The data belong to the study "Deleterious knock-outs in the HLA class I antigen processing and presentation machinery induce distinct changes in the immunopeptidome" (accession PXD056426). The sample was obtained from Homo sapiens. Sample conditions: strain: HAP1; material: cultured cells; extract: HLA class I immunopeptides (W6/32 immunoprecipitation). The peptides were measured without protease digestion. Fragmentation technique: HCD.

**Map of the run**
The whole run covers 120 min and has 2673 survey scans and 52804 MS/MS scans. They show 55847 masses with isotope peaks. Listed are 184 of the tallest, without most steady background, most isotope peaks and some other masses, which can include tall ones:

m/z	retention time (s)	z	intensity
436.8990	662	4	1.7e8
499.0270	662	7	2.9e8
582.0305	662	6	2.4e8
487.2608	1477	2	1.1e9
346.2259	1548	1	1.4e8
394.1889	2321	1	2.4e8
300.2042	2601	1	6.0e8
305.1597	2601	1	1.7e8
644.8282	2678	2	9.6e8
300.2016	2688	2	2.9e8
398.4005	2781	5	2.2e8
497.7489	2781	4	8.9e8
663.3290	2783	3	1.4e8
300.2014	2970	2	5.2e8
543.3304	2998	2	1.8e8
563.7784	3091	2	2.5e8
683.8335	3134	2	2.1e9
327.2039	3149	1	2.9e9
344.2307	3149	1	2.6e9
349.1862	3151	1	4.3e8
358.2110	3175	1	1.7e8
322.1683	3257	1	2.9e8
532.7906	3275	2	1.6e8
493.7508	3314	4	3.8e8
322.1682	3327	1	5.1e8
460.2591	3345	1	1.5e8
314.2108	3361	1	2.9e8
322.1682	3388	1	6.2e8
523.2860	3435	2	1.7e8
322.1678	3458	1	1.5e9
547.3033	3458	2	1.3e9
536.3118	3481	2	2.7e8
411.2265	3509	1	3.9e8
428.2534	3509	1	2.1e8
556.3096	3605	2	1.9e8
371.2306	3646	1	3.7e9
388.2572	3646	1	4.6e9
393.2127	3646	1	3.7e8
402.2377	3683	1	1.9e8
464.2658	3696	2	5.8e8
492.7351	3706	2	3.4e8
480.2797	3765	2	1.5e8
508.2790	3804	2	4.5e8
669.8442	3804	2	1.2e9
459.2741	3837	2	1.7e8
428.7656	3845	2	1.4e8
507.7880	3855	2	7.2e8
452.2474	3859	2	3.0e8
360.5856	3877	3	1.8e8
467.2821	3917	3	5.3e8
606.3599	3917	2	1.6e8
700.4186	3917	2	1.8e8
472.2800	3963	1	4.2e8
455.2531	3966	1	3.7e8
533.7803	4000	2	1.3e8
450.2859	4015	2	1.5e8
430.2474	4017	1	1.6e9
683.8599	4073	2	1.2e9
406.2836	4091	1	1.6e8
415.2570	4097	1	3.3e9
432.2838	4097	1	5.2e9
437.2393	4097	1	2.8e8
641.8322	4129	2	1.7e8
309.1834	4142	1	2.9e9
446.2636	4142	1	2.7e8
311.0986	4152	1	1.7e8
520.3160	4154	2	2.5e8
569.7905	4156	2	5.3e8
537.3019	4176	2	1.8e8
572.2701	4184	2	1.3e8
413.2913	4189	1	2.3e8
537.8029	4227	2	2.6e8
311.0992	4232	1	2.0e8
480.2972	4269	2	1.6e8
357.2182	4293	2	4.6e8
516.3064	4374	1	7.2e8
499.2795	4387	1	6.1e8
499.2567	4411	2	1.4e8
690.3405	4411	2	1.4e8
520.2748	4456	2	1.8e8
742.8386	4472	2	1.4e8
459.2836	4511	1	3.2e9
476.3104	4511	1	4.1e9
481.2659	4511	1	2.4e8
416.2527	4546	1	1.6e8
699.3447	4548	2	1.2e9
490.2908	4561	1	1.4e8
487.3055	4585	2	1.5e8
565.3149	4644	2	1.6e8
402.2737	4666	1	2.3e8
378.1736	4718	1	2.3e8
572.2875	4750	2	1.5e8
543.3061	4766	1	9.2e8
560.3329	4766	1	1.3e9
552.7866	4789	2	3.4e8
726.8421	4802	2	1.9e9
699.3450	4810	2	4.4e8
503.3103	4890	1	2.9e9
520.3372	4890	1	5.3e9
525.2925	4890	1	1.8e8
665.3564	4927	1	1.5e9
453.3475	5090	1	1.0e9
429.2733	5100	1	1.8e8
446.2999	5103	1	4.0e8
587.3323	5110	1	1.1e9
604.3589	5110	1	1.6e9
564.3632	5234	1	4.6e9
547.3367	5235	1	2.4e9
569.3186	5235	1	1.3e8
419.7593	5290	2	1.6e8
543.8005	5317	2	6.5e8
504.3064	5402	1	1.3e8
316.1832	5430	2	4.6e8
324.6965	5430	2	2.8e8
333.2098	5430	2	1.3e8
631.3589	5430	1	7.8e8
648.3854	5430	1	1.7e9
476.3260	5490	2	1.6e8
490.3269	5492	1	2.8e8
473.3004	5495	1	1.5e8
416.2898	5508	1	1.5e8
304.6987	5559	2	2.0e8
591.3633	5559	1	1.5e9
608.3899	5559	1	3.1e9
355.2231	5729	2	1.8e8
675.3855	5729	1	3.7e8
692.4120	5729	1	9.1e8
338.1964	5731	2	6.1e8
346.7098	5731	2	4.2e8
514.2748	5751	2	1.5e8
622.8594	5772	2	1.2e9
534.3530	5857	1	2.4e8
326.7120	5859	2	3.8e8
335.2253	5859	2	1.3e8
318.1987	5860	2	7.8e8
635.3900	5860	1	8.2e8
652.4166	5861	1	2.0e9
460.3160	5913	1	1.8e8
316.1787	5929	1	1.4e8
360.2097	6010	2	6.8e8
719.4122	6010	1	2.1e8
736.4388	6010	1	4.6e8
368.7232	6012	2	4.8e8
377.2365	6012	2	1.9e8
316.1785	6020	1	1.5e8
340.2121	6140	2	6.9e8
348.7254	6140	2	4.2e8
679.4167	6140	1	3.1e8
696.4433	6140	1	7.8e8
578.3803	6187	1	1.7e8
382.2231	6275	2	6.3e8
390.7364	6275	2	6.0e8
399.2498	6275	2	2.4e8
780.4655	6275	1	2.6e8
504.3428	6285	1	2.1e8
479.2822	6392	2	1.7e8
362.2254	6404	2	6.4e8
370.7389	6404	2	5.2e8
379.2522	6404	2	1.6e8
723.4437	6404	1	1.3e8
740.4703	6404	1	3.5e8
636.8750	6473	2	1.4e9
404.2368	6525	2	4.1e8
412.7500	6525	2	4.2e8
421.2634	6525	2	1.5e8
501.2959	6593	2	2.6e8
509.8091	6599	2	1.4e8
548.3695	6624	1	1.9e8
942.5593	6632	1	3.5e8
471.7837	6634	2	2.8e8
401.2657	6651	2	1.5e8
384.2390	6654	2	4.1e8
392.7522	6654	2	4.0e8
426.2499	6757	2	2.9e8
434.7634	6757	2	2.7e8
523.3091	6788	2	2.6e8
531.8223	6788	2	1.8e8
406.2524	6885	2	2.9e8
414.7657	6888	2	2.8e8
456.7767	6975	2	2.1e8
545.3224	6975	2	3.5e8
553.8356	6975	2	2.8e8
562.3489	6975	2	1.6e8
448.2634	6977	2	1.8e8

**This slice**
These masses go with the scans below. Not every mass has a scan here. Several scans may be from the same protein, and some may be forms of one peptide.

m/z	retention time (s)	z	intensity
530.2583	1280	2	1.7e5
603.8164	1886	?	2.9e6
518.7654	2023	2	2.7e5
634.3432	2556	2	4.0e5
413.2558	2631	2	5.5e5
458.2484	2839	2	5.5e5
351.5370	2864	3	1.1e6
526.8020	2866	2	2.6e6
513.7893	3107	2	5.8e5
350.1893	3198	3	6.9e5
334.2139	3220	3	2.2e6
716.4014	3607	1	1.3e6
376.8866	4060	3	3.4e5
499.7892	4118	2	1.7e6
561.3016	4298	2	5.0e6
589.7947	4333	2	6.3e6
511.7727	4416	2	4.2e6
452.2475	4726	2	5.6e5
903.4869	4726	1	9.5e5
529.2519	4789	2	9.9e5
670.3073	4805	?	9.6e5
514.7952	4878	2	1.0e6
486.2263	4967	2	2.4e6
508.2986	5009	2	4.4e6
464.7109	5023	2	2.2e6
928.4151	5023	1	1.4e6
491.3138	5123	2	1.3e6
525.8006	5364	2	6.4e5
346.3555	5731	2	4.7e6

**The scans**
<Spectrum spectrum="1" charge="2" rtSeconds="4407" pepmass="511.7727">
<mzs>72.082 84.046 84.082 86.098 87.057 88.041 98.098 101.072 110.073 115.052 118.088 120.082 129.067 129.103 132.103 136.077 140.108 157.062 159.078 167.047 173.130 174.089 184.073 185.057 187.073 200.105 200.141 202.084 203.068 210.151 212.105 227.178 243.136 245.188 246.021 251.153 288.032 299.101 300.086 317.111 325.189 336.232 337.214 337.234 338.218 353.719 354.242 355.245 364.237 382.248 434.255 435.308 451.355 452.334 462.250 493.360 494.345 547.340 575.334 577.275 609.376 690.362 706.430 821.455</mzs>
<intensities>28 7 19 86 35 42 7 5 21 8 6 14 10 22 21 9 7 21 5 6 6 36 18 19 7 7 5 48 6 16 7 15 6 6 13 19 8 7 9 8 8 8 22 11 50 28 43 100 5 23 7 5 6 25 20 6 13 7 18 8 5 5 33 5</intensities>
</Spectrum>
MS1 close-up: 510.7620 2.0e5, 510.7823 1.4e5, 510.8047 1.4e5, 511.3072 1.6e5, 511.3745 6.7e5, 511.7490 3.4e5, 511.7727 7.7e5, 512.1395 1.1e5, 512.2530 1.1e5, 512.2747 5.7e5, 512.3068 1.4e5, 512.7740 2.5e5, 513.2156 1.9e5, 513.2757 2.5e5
ID: NSDPNLHLL
Posterior probability: 0.99
Assigned peaks:
132.10  y1
245.19  y2
382.25  y3
609.38  y5
706.43  y6
353.72  y6^2+
821.46  y7
202.08  b2
317.11  b3
227.18  y2-H2O
364.24  y3-H2O
184.07  b2-H2O
185.06  b2-NH3
299.10  b3-H2O
300.09  b3-NH3
87.06  a1
174.09  a2
325.19  internal PNL
462.25  internal PNLH
575.33  internal PNLHL
86.10  immonium L/I
88.04  immonium D
110.07  immonium H

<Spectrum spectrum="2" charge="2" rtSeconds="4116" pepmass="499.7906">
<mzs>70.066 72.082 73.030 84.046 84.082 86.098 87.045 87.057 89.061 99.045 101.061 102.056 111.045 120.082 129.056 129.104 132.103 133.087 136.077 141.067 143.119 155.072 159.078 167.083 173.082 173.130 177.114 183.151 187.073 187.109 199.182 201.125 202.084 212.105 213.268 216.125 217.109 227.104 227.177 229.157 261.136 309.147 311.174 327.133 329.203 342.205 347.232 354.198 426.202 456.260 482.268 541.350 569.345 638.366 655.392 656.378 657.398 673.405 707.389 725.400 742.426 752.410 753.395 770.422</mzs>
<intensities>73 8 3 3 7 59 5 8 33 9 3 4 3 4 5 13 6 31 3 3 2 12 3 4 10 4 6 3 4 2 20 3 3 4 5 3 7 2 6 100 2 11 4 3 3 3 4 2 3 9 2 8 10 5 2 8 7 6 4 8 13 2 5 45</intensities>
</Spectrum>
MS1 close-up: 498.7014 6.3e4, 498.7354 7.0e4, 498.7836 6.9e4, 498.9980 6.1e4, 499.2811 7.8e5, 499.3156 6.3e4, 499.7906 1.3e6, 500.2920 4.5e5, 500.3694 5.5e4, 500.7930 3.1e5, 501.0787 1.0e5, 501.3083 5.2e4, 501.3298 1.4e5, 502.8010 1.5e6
ID: REIGISNPL
Posterior probability: 0.99
Assigned peaks:
132.10  y1
229.16  y2
456.26  b4
569.35  b5
656.38  b6
770.42  b7
638.37  b6-H2O
752.41  b7-H2O
753.40  b7-NH3
541.35  a5
742.43  a7
173.13  internal IS-CO
201.13  internal IS
202.08  internal SN
212.11  internal NP
70.07  immonium P
84.05  immonium E-H2O
86.10  immonium L/I
87.06  immonium N
102.06  immonium E

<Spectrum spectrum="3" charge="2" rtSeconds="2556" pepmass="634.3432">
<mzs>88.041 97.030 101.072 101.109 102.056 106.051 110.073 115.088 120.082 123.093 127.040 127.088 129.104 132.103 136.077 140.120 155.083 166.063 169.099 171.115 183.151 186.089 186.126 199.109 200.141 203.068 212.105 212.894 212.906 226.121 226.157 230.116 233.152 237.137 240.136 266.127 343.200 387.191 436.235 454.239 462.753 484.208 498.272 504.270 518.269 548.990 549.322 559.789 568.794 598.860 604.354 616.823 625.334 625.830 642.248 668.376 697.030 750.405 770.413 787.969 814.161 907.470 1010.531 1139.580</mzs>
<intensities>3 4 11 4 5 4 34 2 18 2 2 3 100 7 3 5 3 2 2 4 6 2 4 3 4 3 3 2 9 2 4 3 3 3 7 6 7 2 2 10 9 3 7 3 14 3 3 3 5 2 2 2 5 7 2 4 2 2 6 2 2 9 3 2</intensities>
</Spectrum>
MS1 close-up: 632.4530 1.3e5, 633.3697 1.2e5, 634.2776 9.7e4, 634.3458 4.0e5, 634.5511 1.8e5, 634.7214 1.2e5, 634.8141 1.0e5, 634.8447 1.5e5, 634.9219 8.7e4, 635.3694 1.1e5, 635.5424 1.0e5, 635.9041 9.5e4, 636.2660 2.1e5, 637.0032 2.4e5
ID: KEENVGLHQTL
Posterior probability: 0.99
Assigned peaks:
132.10  y1
233.15  y2
498.27  y4
668.38  y6
1010.53  y9
1139.58  y10
387.19  b3
770.41  b7
907.47  b8
454.24  b8^2+
518.27  b9^2+
568.79  b10^2+
343.20  y3-H2O
240.14  b2-H2O
484.21  b4-NH3
559.79  b10-H2O^2+
101.11  a1
625.33  precursor-H2O^2+
625.83  precursor-NH3^2+
436.24  internal GLHQ
101.07  immonium Q
102.06  immonium E
110.07  immonium H

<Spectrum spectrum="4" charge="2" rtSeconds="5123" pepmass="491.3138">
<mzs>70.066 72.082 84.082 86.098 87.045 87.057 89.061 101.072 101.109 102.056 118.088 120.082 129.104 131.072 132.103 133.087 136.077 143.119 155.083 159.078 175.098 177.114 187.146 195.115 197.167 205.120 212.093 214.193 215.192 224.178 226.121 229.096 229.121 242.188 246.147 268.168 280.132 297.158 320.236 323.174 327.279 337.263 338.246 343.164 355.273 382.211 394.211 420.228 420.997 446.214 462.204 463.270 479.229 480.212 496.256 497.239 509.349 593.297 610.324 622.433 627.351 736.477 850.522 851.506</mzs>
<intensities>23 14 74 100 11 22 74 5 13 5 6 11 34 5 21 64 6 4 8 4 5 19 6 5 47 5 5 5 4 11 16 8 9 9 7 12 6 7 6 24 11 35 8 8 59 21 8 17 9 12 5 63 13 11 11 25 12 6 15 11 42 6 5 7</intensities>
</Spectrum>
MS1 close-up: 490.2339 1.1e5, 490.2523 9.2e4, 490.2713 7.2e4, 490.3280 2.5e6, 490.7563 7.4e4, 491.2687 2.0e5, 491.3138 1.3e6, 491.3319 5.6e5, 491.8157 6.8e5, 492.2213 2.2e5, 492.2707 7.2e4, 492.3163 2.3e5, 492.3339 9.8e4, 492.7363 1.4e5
ID: KLIPGLNNL
Posterior probability: 0.99
Assigned peaks:
132.10  y1
246.15  y2
627.35  y6
242.19  b2
355.27  b3
509.35  b5
622.43  b6
736.48  b7
850.52  b8
229.12  y2-NH3
343.16  y3-NH3
610.32  y6-NH3
224.18  b2-H2O
337.26  b3-H2O
338.25  b3-NH3
101.11  a1
214.19  a2
327.28  a3
268.17  internal IPG
382.21  internal PGLN
496.26  internal PGLNN
70.07  immonium P
84.08  immonium K-NH3
86.10  immonium L/I
87.06  immonium N

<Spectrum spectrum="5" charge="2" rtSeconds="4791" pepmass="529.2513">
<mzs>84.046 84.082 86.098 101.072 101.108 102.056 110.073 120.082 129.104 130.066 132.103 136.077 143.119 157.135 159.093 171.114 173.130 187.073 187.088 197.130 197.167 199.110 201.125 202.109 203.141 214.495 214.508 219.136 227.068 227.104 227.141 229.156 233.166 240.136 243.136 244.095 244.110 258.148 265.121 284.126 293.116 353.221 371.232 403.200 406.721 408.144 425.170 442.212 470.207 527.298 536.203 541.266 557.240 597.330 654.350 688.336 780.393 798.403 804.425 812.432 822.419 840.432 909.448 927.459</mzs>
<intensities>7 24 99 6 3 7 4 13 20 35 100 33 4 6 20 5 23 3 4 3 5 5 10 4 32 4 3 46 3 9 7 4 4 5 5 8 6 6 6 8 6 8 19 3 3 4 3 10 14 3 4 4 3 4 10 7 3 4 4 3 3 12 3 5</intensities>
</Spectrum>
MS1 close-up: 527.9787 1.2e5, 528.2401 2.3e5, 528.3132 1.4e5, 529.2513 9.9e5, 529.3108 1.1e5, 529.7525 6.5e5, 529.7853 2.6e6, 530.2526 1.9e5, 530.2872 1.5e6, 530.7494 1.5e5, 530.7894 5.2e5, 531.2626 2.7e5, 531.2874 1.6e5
ID: YEDQYGVAL
Posterior probability: 0.99
Assigned peaks:
132.10  y1
203.14  y2
293.12  b2
408.14  b3
536.20  b4
265.12  a2
84.05  immonium E-H2O
86.10  immonium L/I
101.07  immonium Q
102.06  immonium E
136.08  immonium Y

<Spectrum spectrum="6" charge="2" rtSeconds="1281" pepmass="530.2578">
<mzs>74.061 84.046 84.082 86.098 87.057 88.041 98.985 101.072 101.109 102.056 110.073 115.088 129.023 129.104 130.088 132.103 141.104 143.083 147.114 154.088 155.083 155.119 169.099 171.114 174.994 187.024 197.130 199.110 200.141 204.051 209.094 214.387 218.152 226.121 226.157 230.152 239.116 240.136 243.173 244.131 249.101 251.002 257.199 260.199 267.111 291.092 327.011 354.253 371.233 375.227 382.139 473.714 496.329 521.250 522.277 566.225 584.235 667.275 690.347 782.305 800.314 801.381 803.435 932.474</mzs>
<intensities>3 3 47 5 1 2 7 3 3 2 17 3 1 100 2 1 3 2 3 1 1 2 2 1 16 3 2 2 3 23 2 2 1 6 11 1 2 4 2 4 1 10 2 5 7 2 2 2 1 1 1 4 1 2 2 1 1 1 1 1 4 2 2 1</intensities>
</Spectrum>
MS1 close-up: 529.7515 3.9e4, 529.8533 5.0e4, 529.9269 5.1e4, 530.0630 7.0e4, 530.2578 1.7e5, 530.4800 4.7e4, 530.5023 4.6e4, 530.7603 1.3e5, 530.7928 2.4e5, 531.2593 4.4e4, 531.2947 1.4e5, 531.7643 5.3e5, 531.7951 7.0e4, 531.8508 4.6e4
ID: HEDTTTDKL
Posterior probability: 0.99
Assigned peaks:
132.10  y1
260.20  y2
375.23  y3
267.11  b2
382.14  b3
584.24  b5
800.31  b7
243.17  y2-NH3
249.10  b2-H2O
566.23  b5-H2O
667.28  b6-H2O
782.31  b7-H2O
239.12  a2
521.25  precursor-H2O^2+
74.06  immonium T
84.05  immonium E-H2O
84.08  immonium K-NH3
86.10  immonium L/I
88.04  immonium D
101.11  immonium K
102.06  immonium E
110.07  immonium H
Probable second peptide in the scan: KEISNNDKL (2+, m/z 530.79): b3 371.23, y6 690.35, b7 801.38, y7 803.44, y8 932.47

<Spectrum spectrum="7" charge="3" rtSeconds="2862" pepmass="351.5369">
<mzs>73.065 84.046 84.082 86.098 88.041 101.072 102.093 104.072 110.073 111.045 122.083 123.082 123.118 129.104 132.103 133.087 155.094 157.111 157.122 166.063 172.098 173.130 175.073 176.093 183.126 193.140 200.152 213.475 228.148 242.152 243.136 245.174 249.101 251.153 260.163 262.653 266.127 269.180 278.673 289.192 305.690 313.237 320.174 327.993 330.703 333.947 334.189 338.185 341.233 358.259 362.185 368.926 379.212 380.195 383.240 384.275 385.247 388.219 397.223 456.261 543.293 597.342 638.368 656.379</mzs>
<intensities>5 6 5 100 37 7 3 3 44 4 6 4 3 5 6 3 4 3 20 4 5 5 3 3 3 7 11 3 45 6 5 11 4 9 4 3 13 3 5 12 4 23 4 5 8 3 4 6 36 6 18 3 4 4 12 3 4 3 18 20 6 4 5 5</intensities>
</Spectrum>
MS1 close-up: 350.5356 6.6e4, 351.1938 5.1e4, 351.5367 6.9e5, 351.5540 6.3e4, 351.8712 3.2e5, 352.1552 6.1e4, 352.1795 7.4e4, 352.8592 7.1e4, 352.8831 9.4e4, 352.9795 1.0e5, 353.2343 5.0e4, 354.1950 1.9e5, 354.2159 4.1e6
ID: RAIDSIHQL
Posterior probability: 0.99
Assigned peaks:
132.10  y1
260.16  y2
397.22  y3
597.34  y5
228.15  b2
341.23  b3
456.26  b4
543.29  b5
656.38  b6
242.15  y2-H2O
243.14  y2-NH3
379.21  y3-H2O
380.20  y3-NH3
638.37  b6-H2O
388.22  b7-H2O^2+
200.15  a2
313.24  a3
251.15  internal IH
266.13  internal HQ
320.17  internal SIH-H2O
338.19  internal SIH
84.05  immonium Q-NH3
86.10  immonium L/I
88.04  immonium D
101.07  immonium Q
110.07  immonium H

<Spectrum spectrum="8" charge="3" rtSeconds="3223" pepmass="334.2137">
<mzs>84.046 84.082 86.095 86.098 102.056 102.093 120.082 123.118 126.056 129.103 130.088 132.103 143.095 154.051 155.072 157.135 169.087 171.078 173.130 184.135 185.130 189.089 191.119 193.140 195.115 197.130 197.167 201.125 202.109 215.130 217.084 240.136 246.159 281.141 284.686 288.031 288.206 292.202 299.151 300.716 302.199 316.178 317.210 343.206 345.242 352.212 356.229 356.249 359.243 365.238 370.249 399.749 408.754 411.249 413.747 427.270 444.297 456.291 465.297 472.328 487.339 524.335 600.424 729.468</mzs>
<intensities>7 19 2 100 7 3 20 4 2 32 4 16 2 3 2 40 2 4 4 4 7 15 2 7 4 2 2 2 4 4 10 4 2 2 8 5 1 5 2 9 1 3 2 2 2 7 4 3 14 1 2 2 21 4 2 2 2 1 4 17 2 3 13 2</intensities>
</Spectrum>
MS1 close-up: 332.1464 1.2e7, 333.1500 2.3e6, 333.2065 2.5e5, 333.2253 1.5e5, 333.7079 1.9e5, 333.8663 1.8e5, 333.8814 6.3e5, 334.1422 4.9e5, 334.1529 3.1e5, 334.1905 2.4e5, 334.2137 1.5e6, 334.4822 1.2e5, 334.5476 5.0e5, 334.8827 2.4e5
ID: ALSEKLARL
Posterior probability: 0.99
Assigned peaks:
132.10  y1
288.21  y2
359.24  y3
472.33  y4
600.42  y5
300.72  y5^2+
729.47  y6
365.24  y6^2+
408.75  y7^2+
465.30  y8^2+
185.13  b2
292.20  y5-NH3^2+
356.23  y6-H2O^2+
399.75  y7-H2O^2+
456.29  y8-H2O^2+
157.14  a2
84.05  immonium E-H2O
84.08  immonium K-NH3
86.10  immonium L/I
102.06  immonium E

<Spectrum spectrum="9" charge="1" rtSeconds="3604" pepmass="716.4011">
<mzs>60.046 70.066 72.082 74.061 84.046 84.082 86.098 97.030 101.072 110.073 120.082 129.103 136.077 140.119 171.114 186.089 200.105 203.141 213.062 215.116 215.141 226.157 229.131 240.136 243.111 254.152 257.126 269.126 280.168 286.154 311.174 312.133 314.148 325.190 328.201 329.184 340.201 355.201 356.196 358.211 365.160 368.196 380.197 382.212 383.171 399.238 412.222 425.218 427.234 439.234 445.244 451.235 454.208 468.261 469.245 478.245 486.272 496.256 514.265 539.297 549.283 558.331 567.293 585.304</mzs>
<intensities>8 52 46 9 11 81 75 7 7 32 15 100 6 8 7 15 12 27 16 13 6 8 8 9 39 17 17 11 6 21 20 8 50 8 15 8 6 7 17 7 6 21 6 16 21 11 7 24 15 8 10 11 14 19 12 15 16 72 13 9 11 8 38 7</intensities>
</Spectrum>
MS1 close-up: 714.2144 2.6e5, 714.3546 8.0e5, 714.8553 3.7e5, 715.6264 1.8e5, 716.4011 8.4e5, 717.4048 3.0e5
ID: GTLGGGAAL
Posterior probability: 0.75
Alternatives: GTLGGQAL (0.25)
Different peptides fit this precursor.
Assigned peaks (first sequence):
203.14  y2
445.24  y6
558.33  y7
329.18  b4
514.27  b7
585.30  b8
311.17  b4-H2O
368.20  b5-H2O
425.22  b6-H2O
496.26  b7-H2O
567.29  b8-H2O
486.27  a7
186.09  internal GGA
200.11  internal GAA
243.11  internal GGGA
257.13  internal GGAA
74.06  immonium T
86.10  immonium L/I

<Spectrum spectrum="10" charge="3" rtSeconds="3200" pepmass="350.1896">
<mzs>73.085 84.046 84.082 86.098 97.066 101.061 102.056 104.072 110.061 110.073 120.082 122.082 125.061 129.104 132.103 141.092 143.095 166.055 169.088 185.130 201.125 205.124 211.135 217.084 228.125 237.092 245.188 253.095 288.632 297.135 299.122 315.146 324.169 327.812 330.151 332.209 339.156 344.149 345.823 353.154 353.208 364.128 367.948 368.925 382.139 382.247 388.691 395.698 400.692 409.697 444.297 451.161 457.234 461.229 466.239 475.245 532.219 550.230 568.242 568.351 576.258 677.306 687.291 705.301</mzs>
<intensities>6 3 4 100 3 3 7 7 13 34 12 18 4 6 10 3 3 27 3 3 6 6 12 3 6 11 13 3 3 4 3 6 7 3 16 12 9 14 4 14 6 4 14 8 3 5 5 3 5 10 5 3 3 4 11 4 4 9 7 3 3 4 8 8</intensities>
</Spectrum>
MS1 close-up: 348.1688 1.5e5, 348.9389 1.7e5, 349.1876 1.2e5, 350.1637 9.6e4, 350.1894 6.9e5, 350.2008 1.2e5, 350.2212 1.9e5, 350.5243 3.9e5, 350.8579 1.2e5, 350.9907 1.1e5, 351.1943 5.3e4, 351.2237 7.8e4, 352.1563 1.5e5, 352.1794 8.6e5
ID: VEDHSVHLL
Posterior probability: 0.99
Assigned peaks:
132.10  y1
245.19  y2
382.25  y3
568.35  y5
353.21  y6^2+
475.25  y8^2+
344.15  b3
568.24  b5
466.24  y8-H2O^2+
550.23  b5-H2O
201.13  a2
324.17  internal HSV
364.13  internal EDH-H2O
382.14  internal EDH
461.23  internal HSVH
84.05  immonium E-H2O
86.10  immonium L/I
102.06  immonium E
110.07  immonium H

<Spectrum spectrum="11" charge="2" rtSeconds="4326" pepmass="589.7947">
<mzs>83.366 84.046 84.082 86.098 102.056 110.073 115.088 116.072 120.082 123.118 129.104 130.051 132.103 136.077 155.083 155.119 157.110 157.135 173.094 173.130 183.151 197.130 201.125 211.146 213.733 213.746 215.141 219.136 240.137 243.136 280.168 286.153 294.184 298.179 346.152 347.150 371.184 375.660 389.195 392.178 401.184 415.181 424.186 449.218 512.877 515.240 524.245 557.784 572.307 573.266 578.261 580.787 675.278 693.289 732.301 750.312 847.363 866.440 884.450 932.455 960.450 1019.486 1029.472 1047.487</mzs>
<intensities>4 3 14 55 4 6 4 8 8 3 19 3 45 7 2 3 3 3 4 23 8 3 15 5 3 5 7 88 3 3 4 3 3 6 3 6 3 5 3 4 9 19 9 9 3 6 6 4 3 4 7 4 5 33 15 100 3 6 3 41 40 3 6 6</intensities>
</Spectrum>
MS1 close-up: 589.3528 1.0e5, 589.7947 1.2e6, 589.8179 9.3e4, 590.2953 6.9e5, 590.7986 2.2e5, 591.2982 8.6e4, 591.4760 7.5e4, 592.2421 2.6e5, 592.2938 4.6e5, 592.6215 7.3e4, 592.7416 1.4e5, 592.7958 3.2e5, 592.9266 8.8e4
ID: REYEDGPLSL
Posterior probability: 0.99
Assigned peaks:
132.10  y1
219.14  y2
286.15  b2
449.22  b3
578.26  b4
693.29  b5
347.15  b5^2+
750.31  b6
375.66  b6^2+
847.36  b7
424.19  b7^2+
960.45  b8
1047.49  b9
524.25  b9^2+
201.13  y2-H2O
675.28  b5-H2O
732.30  b6-H2O
415.18  b7-H2O^2+
1029.47  b9-H2O
515.24  b9-H2O^2+
932.46  a8
1019.49  a9
580.79  precursor-H2O^2+
155.08  internal GP
183.15  internal PL-CO
211.15  internal PL
280.17  internal PLS-H2O
298.18  internal PLS
84.05  immonium E-H2O
86.10  immonium L/I
102.06  immonium E
136.08  immonium Y

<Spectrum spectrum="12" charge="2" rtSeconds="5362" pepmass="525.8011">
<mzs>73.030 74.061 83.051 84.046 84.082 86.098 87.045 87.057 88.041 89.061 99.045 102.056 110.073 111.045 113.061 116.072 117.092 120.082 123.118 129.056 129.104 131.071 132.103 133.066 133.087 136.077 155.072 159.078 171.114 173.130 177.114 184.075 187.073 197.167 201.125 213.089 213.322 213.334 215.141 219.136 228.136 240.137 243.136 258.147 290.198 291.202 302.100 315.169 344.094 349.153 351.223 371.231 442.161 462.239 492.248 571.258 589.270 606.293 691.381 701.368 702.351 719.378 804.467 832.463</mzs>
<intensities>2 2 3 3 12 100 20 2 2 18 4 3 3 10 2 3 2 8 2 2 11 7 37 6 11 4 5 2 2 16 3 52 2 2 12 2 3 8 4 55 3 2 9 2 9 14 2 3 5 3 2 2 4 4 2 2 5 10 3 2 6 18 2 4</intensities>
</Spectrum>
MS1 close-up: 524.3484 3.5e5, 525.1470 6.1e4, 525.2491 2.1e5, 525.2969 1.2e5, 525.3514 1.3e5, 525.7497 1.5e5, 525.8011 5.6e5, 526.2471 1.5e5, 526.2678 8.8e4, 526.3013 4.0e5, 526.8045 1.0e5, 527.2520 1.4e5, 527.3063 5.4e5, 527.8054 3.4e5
ID: KEFSNLISL
Posterior probability: 0.99
Assigned peaks:
132.10  y1
219.14  y2
258.15  b2
492.25  b4
606.29  b5
719.38  b6
832.46  b7
201.13  y2-H2O
240.14  b2-H2O
589.27  b5-NH3
701.37  b6-H2O
702.35  b6-NH3
691.38  a6
804.47  a7
228.14  internal NL
315.17  internal SNL
349.15  internal FSN
462.24  internal FSNL
84.05  immonium E-H2O
84.08  immonium K-NH3
86.10  immonium L/I
87.06  immonium N
102.06  immonium E
120.08  immonium F

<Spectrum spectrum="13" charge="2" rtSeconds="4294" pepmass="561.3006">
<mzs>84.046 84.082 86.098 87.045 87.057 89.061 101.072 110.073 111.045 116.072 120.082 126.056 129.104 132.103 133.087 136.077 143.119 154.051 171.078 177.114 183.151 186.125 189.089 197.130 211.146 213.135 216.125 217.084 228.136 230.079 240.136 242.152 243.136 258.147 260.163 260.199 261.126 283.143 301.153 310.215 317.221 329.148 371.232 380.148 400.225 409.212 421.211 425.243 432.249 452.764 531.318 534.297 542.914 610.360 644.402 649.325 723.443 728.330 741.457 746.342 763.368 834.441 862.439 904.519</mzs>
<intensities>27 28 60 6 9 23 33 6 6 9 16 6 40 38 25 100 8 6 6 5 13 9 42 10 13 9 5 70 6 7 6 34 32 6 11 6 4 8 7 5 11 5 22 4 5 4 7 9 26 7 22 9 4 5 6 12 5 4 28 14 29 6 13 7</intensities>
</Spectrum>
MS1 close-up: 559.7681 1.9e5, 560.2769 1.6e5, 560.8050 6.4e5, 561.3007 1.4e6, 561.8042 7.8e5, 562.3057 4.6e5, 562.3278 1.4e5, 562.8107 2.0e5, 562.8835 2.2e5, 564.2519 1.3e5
ID: KEYLDNVQL
Posterior probability: 0.99
Assigned peaks:
132.10  y1
260.16  y2
258.15  b2
421.21  b3
534.30  b4
649.33  b5
763.37  b6
862.44  b7
242.15  y2-H2O
243.14  y2-NH3
240.14  b2-H2O
746.34  b6-NH3
834.44  a7
329.15  internal DNV
84.05  immonium E-H2O
84.08  immonium K-NH3
86.10  immonium L/I
87.06  immonium N
101.07  immonium Q
136.08  immonium Y

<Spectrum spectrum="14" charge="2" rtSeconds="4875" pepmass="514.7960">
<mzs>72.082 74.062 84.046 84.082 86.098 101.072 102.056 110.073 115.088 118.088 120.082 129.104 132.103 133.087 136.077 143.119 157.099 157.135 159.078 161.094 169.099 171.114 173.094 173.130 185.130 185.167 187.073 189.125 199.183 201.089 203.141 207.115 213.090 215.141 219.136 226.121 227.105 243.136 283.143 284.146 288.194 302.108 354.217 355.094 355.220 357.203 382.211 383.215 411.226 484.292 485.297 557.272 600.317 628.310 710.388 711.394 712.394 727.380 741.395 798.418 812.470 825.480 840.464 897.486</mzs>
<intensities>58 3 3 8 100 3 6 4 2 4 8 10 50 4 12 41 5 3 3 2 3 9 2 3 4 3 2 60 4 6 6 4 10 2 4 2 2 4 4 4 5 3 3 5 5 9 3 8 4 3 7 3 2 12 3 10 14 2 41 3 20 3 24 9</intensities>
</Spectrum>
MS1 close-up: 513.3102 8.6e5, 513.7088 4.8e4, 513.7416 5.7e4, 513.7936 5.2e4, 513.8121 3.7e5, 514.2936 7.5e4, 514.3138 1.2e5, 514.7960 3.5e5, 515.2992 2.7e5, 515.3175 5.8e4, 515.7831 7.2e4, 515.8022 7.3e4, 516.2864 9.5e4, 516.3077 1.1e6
ID: GLDRDALVGL
Posterior probability: 0.99
Assigned peaks:
132.10  y1
189.13  y2
288.19  y3
171.11  b2
557.27  b5
628.31  b6
741.40  b7
840.46  b8
897.49  b9
143.12  a2
600.32  a6
812.47  a8
129.10  internal VG-CO
157.10  internal VG
157.14  internal AL-CO
159.08  internal DA-CO
185.13  internal AL
187.07  internal DA
72.08  immonium V
86.10  immonium L/I

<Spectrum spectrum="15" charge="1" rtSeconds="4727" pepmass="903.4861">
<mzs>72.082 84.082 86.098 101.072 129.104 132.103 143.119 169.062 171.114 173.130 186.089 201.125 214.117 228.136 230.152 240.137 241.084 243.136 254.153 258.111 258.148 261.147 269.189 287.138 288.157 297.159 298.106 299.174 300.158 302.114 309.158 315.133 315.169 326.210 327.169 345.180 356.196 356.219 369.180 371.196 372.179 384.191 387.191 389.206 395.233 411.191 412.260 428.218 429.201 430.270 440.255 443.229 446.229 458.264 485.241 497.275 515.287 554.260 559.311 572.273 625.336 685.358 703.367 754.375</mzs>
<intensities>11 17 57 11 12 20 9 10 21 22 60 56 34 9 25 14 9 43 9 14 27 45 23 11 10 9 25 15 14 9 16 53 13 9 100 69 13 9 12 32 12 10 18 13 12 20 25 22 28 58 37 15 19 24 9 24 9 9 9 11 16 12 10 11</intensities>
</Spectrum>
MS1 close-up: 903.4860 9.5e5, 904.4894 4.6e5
ID: SLSGIGQEL
Posterior probability: 0.99
Assigned peaks:
132.10  y1
261.15  y2
389.21  y3
446.23  y4
559.31  y5
703.37  y7
201.13  b2
288.16  b3
345.18  b4
458.26  b5
515.29  b6
243.14  y2-H2O
371.20  y3-H2O
428.22  y4-H2O
429.20  y4-NH3
685.36  y7-H2O
327.17  b4-H2O
440.26  b5-H2O
497.28  b6-H2O
625.34  b7-H2O
754.38  b8-H2O
173.13  a2
430.27  a5
143.12  internal GI-CO
171.11  internal GI
186.09  internal GQ
228.14  internal GIG
240.14  internal LSG-H2O
258.11  internal QE
258.15  internal LSG
299.17  internal IGQ
315.13  internal GQE
315.17  internal SGIG
356.20  internal GIGQ
86.10  immonium L/I
101.07  immonium Q

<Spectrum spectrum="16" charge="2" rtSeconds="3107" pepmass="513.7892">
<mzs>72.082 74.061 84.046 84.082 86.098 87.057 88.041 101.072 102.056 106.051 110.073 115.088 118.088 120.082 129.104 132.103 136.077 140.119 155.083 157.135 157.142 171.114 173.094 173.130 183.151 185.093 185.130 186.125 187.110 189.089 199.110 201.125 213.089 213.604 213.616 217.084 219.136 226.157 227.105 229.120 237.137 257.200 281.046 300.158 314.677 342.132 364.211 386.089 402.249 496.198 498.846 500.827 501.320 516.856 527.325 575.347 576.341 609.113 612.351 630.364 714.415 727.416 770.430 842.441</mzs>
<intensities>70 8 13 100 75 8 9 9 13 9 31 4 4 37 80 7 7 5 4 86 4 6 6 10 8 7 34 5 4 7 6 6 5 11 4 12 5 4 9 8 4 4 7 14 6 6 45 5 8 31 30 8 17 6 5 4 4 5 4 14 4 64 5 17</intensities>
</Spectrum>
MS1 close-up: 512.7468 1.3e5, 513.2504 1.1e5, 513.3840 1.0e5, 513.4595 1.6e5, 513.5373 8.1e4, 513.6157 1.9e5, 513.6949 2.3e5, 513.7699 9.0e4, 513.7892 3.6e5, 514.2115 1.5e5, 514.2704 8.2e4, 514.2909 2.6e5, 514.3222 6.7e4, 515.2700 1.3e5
ID: AIDPEVQRV
Posterior probability: 0.99
Assigned peaks:
118.09  y1
402.25  y3
501.32  y4
630.36  y5
727.42  y6
364.21  y6^2+
842.44  y7
185.13  b2
300.16  b3
612.35  y5-H2O
157.14  a2
185.09  internal DP-CO
199.11  internal PE-CO
201.13  internal ID-CO
213.09  internal DP
227.11  internal PE
229.12  internal ID
342.13  internal DPE
72.08  immonium V
84.05  immonium E-H2O
86.10  immonium L/I
88.04  immonium D
101.07  immonium Q
102.06  immonium E

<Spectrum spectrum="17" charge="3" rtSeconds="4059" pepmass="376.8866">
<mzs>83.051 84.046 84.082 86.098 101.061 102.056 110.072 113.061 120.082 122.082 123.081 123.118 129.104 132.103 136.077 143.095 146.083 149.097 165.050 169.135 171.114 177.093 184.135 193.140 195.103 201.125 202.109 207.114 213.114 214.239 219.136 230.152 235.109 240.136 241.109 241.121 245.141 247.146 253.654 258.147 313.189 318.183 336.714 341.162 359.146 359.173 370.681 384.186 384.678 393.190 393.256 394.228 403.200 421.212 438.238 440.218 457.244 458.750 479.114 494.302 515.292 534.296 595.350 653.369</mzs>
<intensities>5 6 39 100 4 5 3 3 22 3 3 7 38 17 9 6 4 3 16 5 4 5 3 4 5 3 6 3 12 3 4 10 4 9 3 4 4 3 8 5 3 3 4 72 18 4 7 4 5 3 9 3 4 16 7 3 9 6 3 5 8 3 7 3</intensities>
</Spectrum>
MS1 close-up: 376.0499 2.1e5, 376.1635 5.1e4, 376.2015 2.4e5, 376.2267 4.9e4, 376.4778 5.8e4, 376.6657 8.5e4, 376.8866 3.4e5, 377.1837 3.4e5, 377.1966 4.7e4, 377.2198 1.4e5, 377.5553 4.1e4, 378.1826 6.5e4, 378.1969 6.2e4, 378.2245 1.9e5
ID: KEYITKFSL
Posterior probability: 0.99
Assigned peaks:
132.10  y1
219.14  y2
494.30  y4
595.35  y5
258.15  b2
421.21  b3
534.30  b4
201.13  y2-H2O
240.14  b2-H2O
241.12  b2-NH3
403.20  b3-H2O
230.15  a2
84.05  immonium E-H2O
84.08  immonium K-NH3
86.10  immonium L/I
102.06  immonium E
120.08  immonium F
136.08  immonium Y

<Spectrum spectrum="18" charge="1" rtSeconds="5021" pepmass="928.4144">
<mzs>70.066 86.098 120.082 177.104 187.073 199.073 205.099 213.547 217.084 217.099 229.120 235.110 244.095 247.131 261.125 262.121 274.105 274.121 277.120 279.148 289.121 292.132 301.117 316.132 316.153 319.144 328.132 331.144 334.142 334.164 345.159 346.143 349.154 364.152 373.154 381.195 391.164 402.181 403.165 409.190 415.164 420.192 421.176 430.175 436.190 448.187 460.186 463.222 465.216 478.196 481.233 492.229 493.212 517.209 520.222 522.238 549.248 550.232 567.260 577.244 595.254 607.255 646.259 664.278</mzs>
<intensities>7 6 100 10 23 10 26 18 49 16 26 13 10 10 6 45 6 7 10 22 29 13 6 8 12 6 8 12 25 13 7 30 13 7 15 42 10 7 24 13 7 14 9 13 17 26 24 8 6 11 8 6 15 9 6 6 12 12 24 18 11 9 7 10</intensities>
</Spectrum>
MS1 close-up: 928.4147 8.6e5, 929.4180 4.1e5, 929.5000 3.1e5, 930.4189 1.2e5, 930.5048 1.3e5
ID: GEFGGFSEV
Posterior probability: 0.98
Assigned peaks:
247.13  y2
334.16  y3
481.23  y4
187.07  b2
334.14  b3
391.16  b4
448.19  b5
595.25  b6
229.12  y2-H2O
316.15  y3-H2O
463.22  y4-H2O
373.15  b4-H2O
430.18  b5-H2O
577.24  b6-H2O
664.28  b7-H2O
420.19  a5
567.26  a6
262.12  internal FGG
274.12  internal GFS-H2O
292.13  internal GFS
346.14  internal FSE-H2O
349.15  internal GGFS
364.15  internal FSE
409.19  internal FGGF
421.18  internal GFSE
120.08  immonium F

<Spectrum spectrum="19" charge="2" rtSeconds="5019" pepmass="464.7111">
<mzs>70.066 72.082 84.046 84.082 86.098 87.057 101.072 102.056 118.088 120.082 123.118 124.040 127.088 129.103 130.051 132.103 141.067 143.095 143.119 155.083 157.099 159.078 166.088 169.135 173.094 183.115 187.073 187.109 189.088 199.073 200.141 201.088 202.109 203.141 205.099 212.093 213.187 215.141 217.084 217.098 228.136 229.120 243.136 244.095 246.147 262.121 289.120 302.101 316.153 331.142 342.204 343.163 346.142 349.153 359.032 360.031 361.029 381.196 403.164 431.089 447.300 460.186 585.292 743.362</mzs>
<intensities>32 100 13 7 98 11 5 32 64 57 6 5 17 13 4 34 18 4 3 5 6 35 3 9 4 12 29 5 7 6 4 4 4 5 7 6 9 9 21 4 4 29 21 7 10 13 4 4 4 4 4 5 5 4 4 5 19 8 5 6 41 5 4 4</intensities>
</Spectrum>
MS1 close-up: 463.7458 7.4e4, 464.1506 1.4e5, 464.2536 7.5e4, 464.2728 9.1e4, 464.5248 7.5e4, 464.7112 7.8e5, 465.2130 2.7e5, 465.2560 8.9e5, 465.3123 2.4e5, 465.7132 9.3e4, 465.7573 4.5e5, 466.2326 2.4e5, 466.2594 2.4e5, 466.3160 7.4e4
ID: GEFGGFSEV
Posterior probability: 0.90
Assigned peaks:
118.09  y1
187.07  b2
229.12  y2-H2O
316.15  y3-H2O
159.08  a2
262.12  internal FGG
349.15  internal GGFS
72.08  immonium V
84.05  immonium E-H2O
102.06  immonium E
120.08  immonium F

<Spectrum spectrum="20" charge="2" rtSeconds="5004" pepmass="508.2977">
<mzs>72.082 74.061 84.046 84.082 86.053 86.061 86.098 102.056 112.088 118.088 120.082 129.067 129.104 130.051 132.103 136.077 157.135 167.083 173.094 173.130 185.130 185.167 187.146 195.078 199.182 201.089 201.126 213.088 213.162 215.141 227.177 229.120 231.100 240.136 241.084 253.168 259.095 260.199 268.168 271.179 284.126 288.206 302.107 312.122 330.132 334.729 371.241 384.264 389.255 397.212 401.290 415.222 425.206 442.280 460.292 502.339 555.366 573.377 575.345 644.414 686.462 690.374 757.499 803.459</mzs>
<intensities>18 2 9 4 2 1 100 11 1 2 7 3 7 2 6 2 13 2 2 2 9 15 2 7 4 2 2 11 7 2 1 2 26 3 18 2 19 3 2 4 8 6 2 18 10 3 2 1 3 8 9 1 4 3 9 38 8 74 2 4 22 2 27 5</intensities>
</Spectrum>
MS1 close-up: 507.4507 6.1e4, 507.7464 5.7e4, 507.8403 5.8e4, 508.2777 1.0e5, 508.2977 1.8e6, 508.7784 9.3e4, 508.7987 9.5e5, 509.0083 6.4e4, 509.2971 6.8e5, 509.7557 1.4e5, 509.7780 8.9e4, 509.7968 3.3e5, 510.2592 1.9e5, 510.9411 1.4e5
ID: EEALATIRL
Posterior probability: 0.99
Assigned peaks:
132.10  y1
288.21  y2
401.29  y3
502.34  y4
573.38  y5
686.46  y6
757.50  y7
259.10  b2
330.13  b3
271.18  y2-NH3
384.26  y3-NH3
555.37  y5-H2O
334.73  y6-H2O^2+
241.08  b2-H2O
312.12  b3-H2O
425.21  b4-H2O
102.06  a1
231.10  a2
157.14  internal AL-CO
173.09  internal AT
185.13  internal AL
187.15  internal TI-CO
201.09  internal EA
215.14  internal TI
371.24  internal TIR
442.28  internal ATIR
74.06  immonium T
84.05  immonium E-H2O
86.10  immonium L/I
112.09  immonium R-NH3

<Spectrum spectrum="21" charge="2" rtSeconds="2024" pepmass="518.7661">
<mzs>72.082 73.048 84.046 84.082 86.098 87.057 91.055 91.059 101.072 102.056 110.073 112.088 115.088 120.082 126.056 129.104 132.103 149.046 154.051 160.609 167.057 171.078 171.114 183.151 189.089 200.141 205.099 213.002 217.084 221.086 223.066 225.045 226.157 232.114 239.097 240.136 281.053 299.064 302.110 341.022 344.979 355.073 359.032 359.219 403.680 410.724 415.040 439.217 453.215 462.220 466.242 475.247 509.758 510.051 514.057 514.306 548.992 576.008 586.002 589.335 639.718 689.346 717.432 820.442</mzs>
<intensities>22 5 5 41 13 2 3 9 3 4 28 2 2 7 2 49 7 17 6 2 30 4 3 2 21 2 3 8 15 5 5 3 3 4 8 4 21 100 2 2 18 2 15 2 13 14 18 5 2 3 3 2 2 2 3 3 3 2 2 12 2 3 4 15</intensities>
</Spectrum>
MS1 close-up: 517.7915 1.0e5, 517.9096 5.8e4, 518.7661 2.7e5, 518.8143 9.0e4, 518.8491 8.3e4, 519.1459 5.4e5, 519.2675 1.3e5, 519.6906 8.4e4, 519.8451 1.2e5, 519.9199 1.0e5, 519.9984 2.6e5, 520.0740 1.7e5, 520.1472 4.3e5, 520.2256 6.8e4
ID: SECKSRDVL
Posterior probability: 0.90
Assigned peaks:
132.10  y1
589.34  y5
717.43  y6
359.22  y6^2+
820.44  y7
410.72  y7^2+
475.25  y8^2+
217.08  b2
403.68  b7^2+
453.22  b8^2+
466.24  y8-H2O^2+
189.09  a2
509.76  precursor-H2O^2+
72.08  immonium V
84.05  immonium E-H2O
84.08  immonium K-NH3
86.10  immonium L/I
102.06  immonium E
112.09  immonium R-NH3

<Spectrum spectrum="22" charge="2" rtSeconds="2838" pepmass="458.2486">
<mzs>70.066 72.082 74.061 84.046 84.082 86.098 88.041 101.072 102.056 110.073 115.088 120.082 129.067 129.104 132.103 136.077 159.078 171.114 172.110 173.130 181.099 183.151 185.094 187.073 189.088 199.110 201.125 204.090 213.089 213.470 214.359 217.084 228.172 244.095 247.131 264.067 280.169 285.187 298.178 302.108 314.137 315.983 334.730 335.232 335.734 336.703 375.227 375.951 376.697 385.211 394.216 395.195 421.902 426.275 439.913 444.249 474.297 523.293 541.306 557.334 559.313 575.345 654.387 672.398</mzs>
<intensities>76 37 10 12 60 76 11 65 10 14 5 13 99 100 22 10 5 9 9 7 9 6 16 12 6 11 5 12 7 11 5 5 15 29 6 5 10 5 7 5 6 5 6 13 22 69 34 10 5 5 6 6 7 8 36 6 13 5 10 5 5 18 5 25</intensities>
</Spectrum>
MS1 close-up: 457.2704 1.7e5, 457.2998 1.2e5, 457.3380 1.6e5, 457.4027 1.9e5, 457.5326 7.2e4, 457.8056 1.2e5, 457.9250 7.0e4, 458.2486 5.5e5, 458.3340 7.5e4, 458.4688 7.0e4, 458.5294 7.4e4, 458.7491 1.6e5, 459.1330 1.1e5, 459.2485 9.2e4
ID: GADPTVKDL
Posterior probability: 0.99
Assigned peaks:
132.10  y1
247.13  y2
375.23  y3
474.30  y4
575.35  y5
672.40  y6
336.70  y6^2+
394.22  y7^2+
129.07  b2
244.10  b3
557.33  y5-H2O
654.39  y6-H2O
385.21  y7-H2O^2+
101.07  a2
159.08  internal AD-CO
171.11  internal PT-CO
173.13  internal TV-CO
181.10  internal PT-H2O
185.09  internal DP-CO
187.07  internal AD
199.11  internal PT
201.13  internal TV
213.09  internal DP
228.17  internal VK
280.17  internal PTV-H2O
298.18  internal PTV
314.14  internal DPT
426.28  internal PTVK
444.25  internal TVKD
541.31  internal PTVKD
70.07  immonium P
72.08  immonium V
74.06  immonium T
84.08  immonium K-NH3
86.10  immonium L/I
88.04  immonium D

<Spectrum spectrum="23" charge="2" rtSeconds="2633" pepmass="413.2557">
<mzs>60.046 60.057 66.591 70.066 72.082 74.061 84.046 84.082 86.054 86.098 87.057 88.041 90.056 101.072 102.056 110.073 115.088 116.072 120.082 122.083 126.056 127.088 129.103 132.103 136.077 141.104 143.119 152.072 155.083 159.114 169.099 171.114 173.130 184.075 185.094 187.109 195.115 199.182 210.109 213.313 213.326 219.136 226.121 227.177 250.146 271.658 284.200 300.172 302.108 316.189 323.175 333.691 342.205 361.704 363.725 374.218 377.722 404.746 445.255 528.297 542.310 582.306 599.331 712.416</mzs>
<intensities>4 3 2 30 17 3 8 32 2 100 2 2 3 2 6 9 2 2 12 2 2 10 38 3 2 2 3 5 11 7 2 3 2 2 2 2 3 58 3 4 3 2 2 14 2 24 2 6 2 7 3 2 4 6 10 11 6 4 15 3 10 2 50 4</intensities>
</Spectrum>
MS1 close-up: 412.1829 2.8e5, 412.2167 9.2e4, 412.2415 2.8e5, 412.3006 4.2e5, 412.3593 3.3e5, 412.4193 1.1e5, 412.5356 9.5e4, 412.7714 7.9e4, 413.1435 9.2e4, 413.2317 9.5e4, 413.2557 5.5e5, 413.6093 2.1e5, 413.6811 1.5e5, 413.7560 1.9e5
ID: LLGPAGARA
Posterior probability: 0.95
Assigned peaks:
90.06  y1
374.22  y4
445.26  y5
542.31  y6
271.66  y6^2+
599.33  y7
300.17  y7^2+
712.42  y8
227.18  b2
284.20  b3
582.31  y7-NH3
199.18  a2
127.09  internal GP-CO
141.10  internal PA-CO
143.12  internal LG-CO
155.08  internal GP
169.10  internal PA
171.11  internal LG
226.12  internal GPA
70.07  immonium P
86.10  immonium L/I

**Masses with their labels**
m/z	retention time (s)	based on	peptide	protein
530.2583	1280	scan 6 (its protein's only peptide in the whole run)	HEDTTTDKL	DAG1 (rests on one peptide)
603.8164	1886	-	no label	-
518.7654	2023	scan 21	SECKSRDVL	TRPC4AP
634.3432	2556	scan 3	KEENVGLHQTL	TPM4
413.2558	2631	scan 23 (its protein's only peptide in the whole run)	LLGPAGARA	PCSK9 (rests on one peptide)
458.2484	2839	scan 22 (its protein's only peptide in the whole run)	GADPTVKDL	ASB7 (rests on one peptide)
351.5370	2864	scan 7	RAIDSIHQL	DOT1L
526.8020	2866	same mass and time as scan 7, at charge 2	RAIDSIHQL	DOT1L
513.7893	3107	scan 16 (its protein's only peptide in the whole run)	AIDPEVQRV	TES (rests on one peptide)
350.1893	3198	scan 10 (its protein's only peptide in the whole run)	VEDHSVHLL	DTYMK (rests on one peptide)
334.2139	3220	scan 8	ALSEKLARL	HAUS1
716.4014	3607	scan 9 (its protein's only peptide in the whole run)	GTLGGGAAL (uncertain)	RASA1, if the peptide is right (rests on one peptide)
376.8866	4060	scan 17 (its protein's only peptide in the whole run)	KEYITKFSL	DSN1 (rests on one peptide)
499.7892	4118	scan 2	REIGISNPL	PPFIA3 (or a close relative)
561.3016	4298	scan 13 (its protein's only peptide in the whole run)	KEYLDNVQL	ABCD3 (rests on one peptide)
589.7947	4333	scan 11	REYEDGPLSL	E2F7
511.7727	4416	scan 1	NSDPNLHLL	NIBAN2
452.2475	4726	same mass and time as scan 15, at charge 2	SLSGIGQEL	TFCP2 (or a close relative)
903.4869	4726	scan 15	SLSGIGQEL	TFCP2 (or a close relative)
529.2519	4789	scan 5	YEDQYGVAL	NIBAN2
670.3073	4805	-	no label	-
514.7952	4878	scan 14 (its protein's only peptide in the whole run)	GLDRDALVGL	GEN1 (rests on one peptide)
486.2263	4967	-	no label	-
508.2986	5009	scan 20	EEALATIRL	ATXN10
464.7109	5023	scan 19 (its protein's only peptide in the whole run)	GEFGGFSEV	AFTPH (rests on one peptide)
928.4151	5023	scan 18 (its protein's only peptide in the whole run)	GEFGGFSEV	AFTPH (rests on one peptide)
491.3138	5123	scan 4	KLIPGLNNL	TRPC4AP
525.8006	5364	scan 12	KEFSNLISL	PPFIA3
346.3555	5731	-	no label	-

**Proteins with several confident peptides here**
- Scans 1 and 5: 2 peptides of Protein Niban 2 (NIBAN2, Q96TA1). These scans cover residues 32-40 and 573-581 of its 746 residues.
- Scans 2 and 12: 2 peptides of Liprin-alpha-3 (PPFIA3, O75145). These scans cover residues 881-889 and 1102-1110 of its 1194 residues. 1 of the peptides could also come from a close relative.
- Scans 4 and 21: 2 peptides of Short transient receptor potential channel 4-associated protein (TRPC4AP, Q8TEL6). These scans cover residues 415-423 and 571-579 of its 797 residues.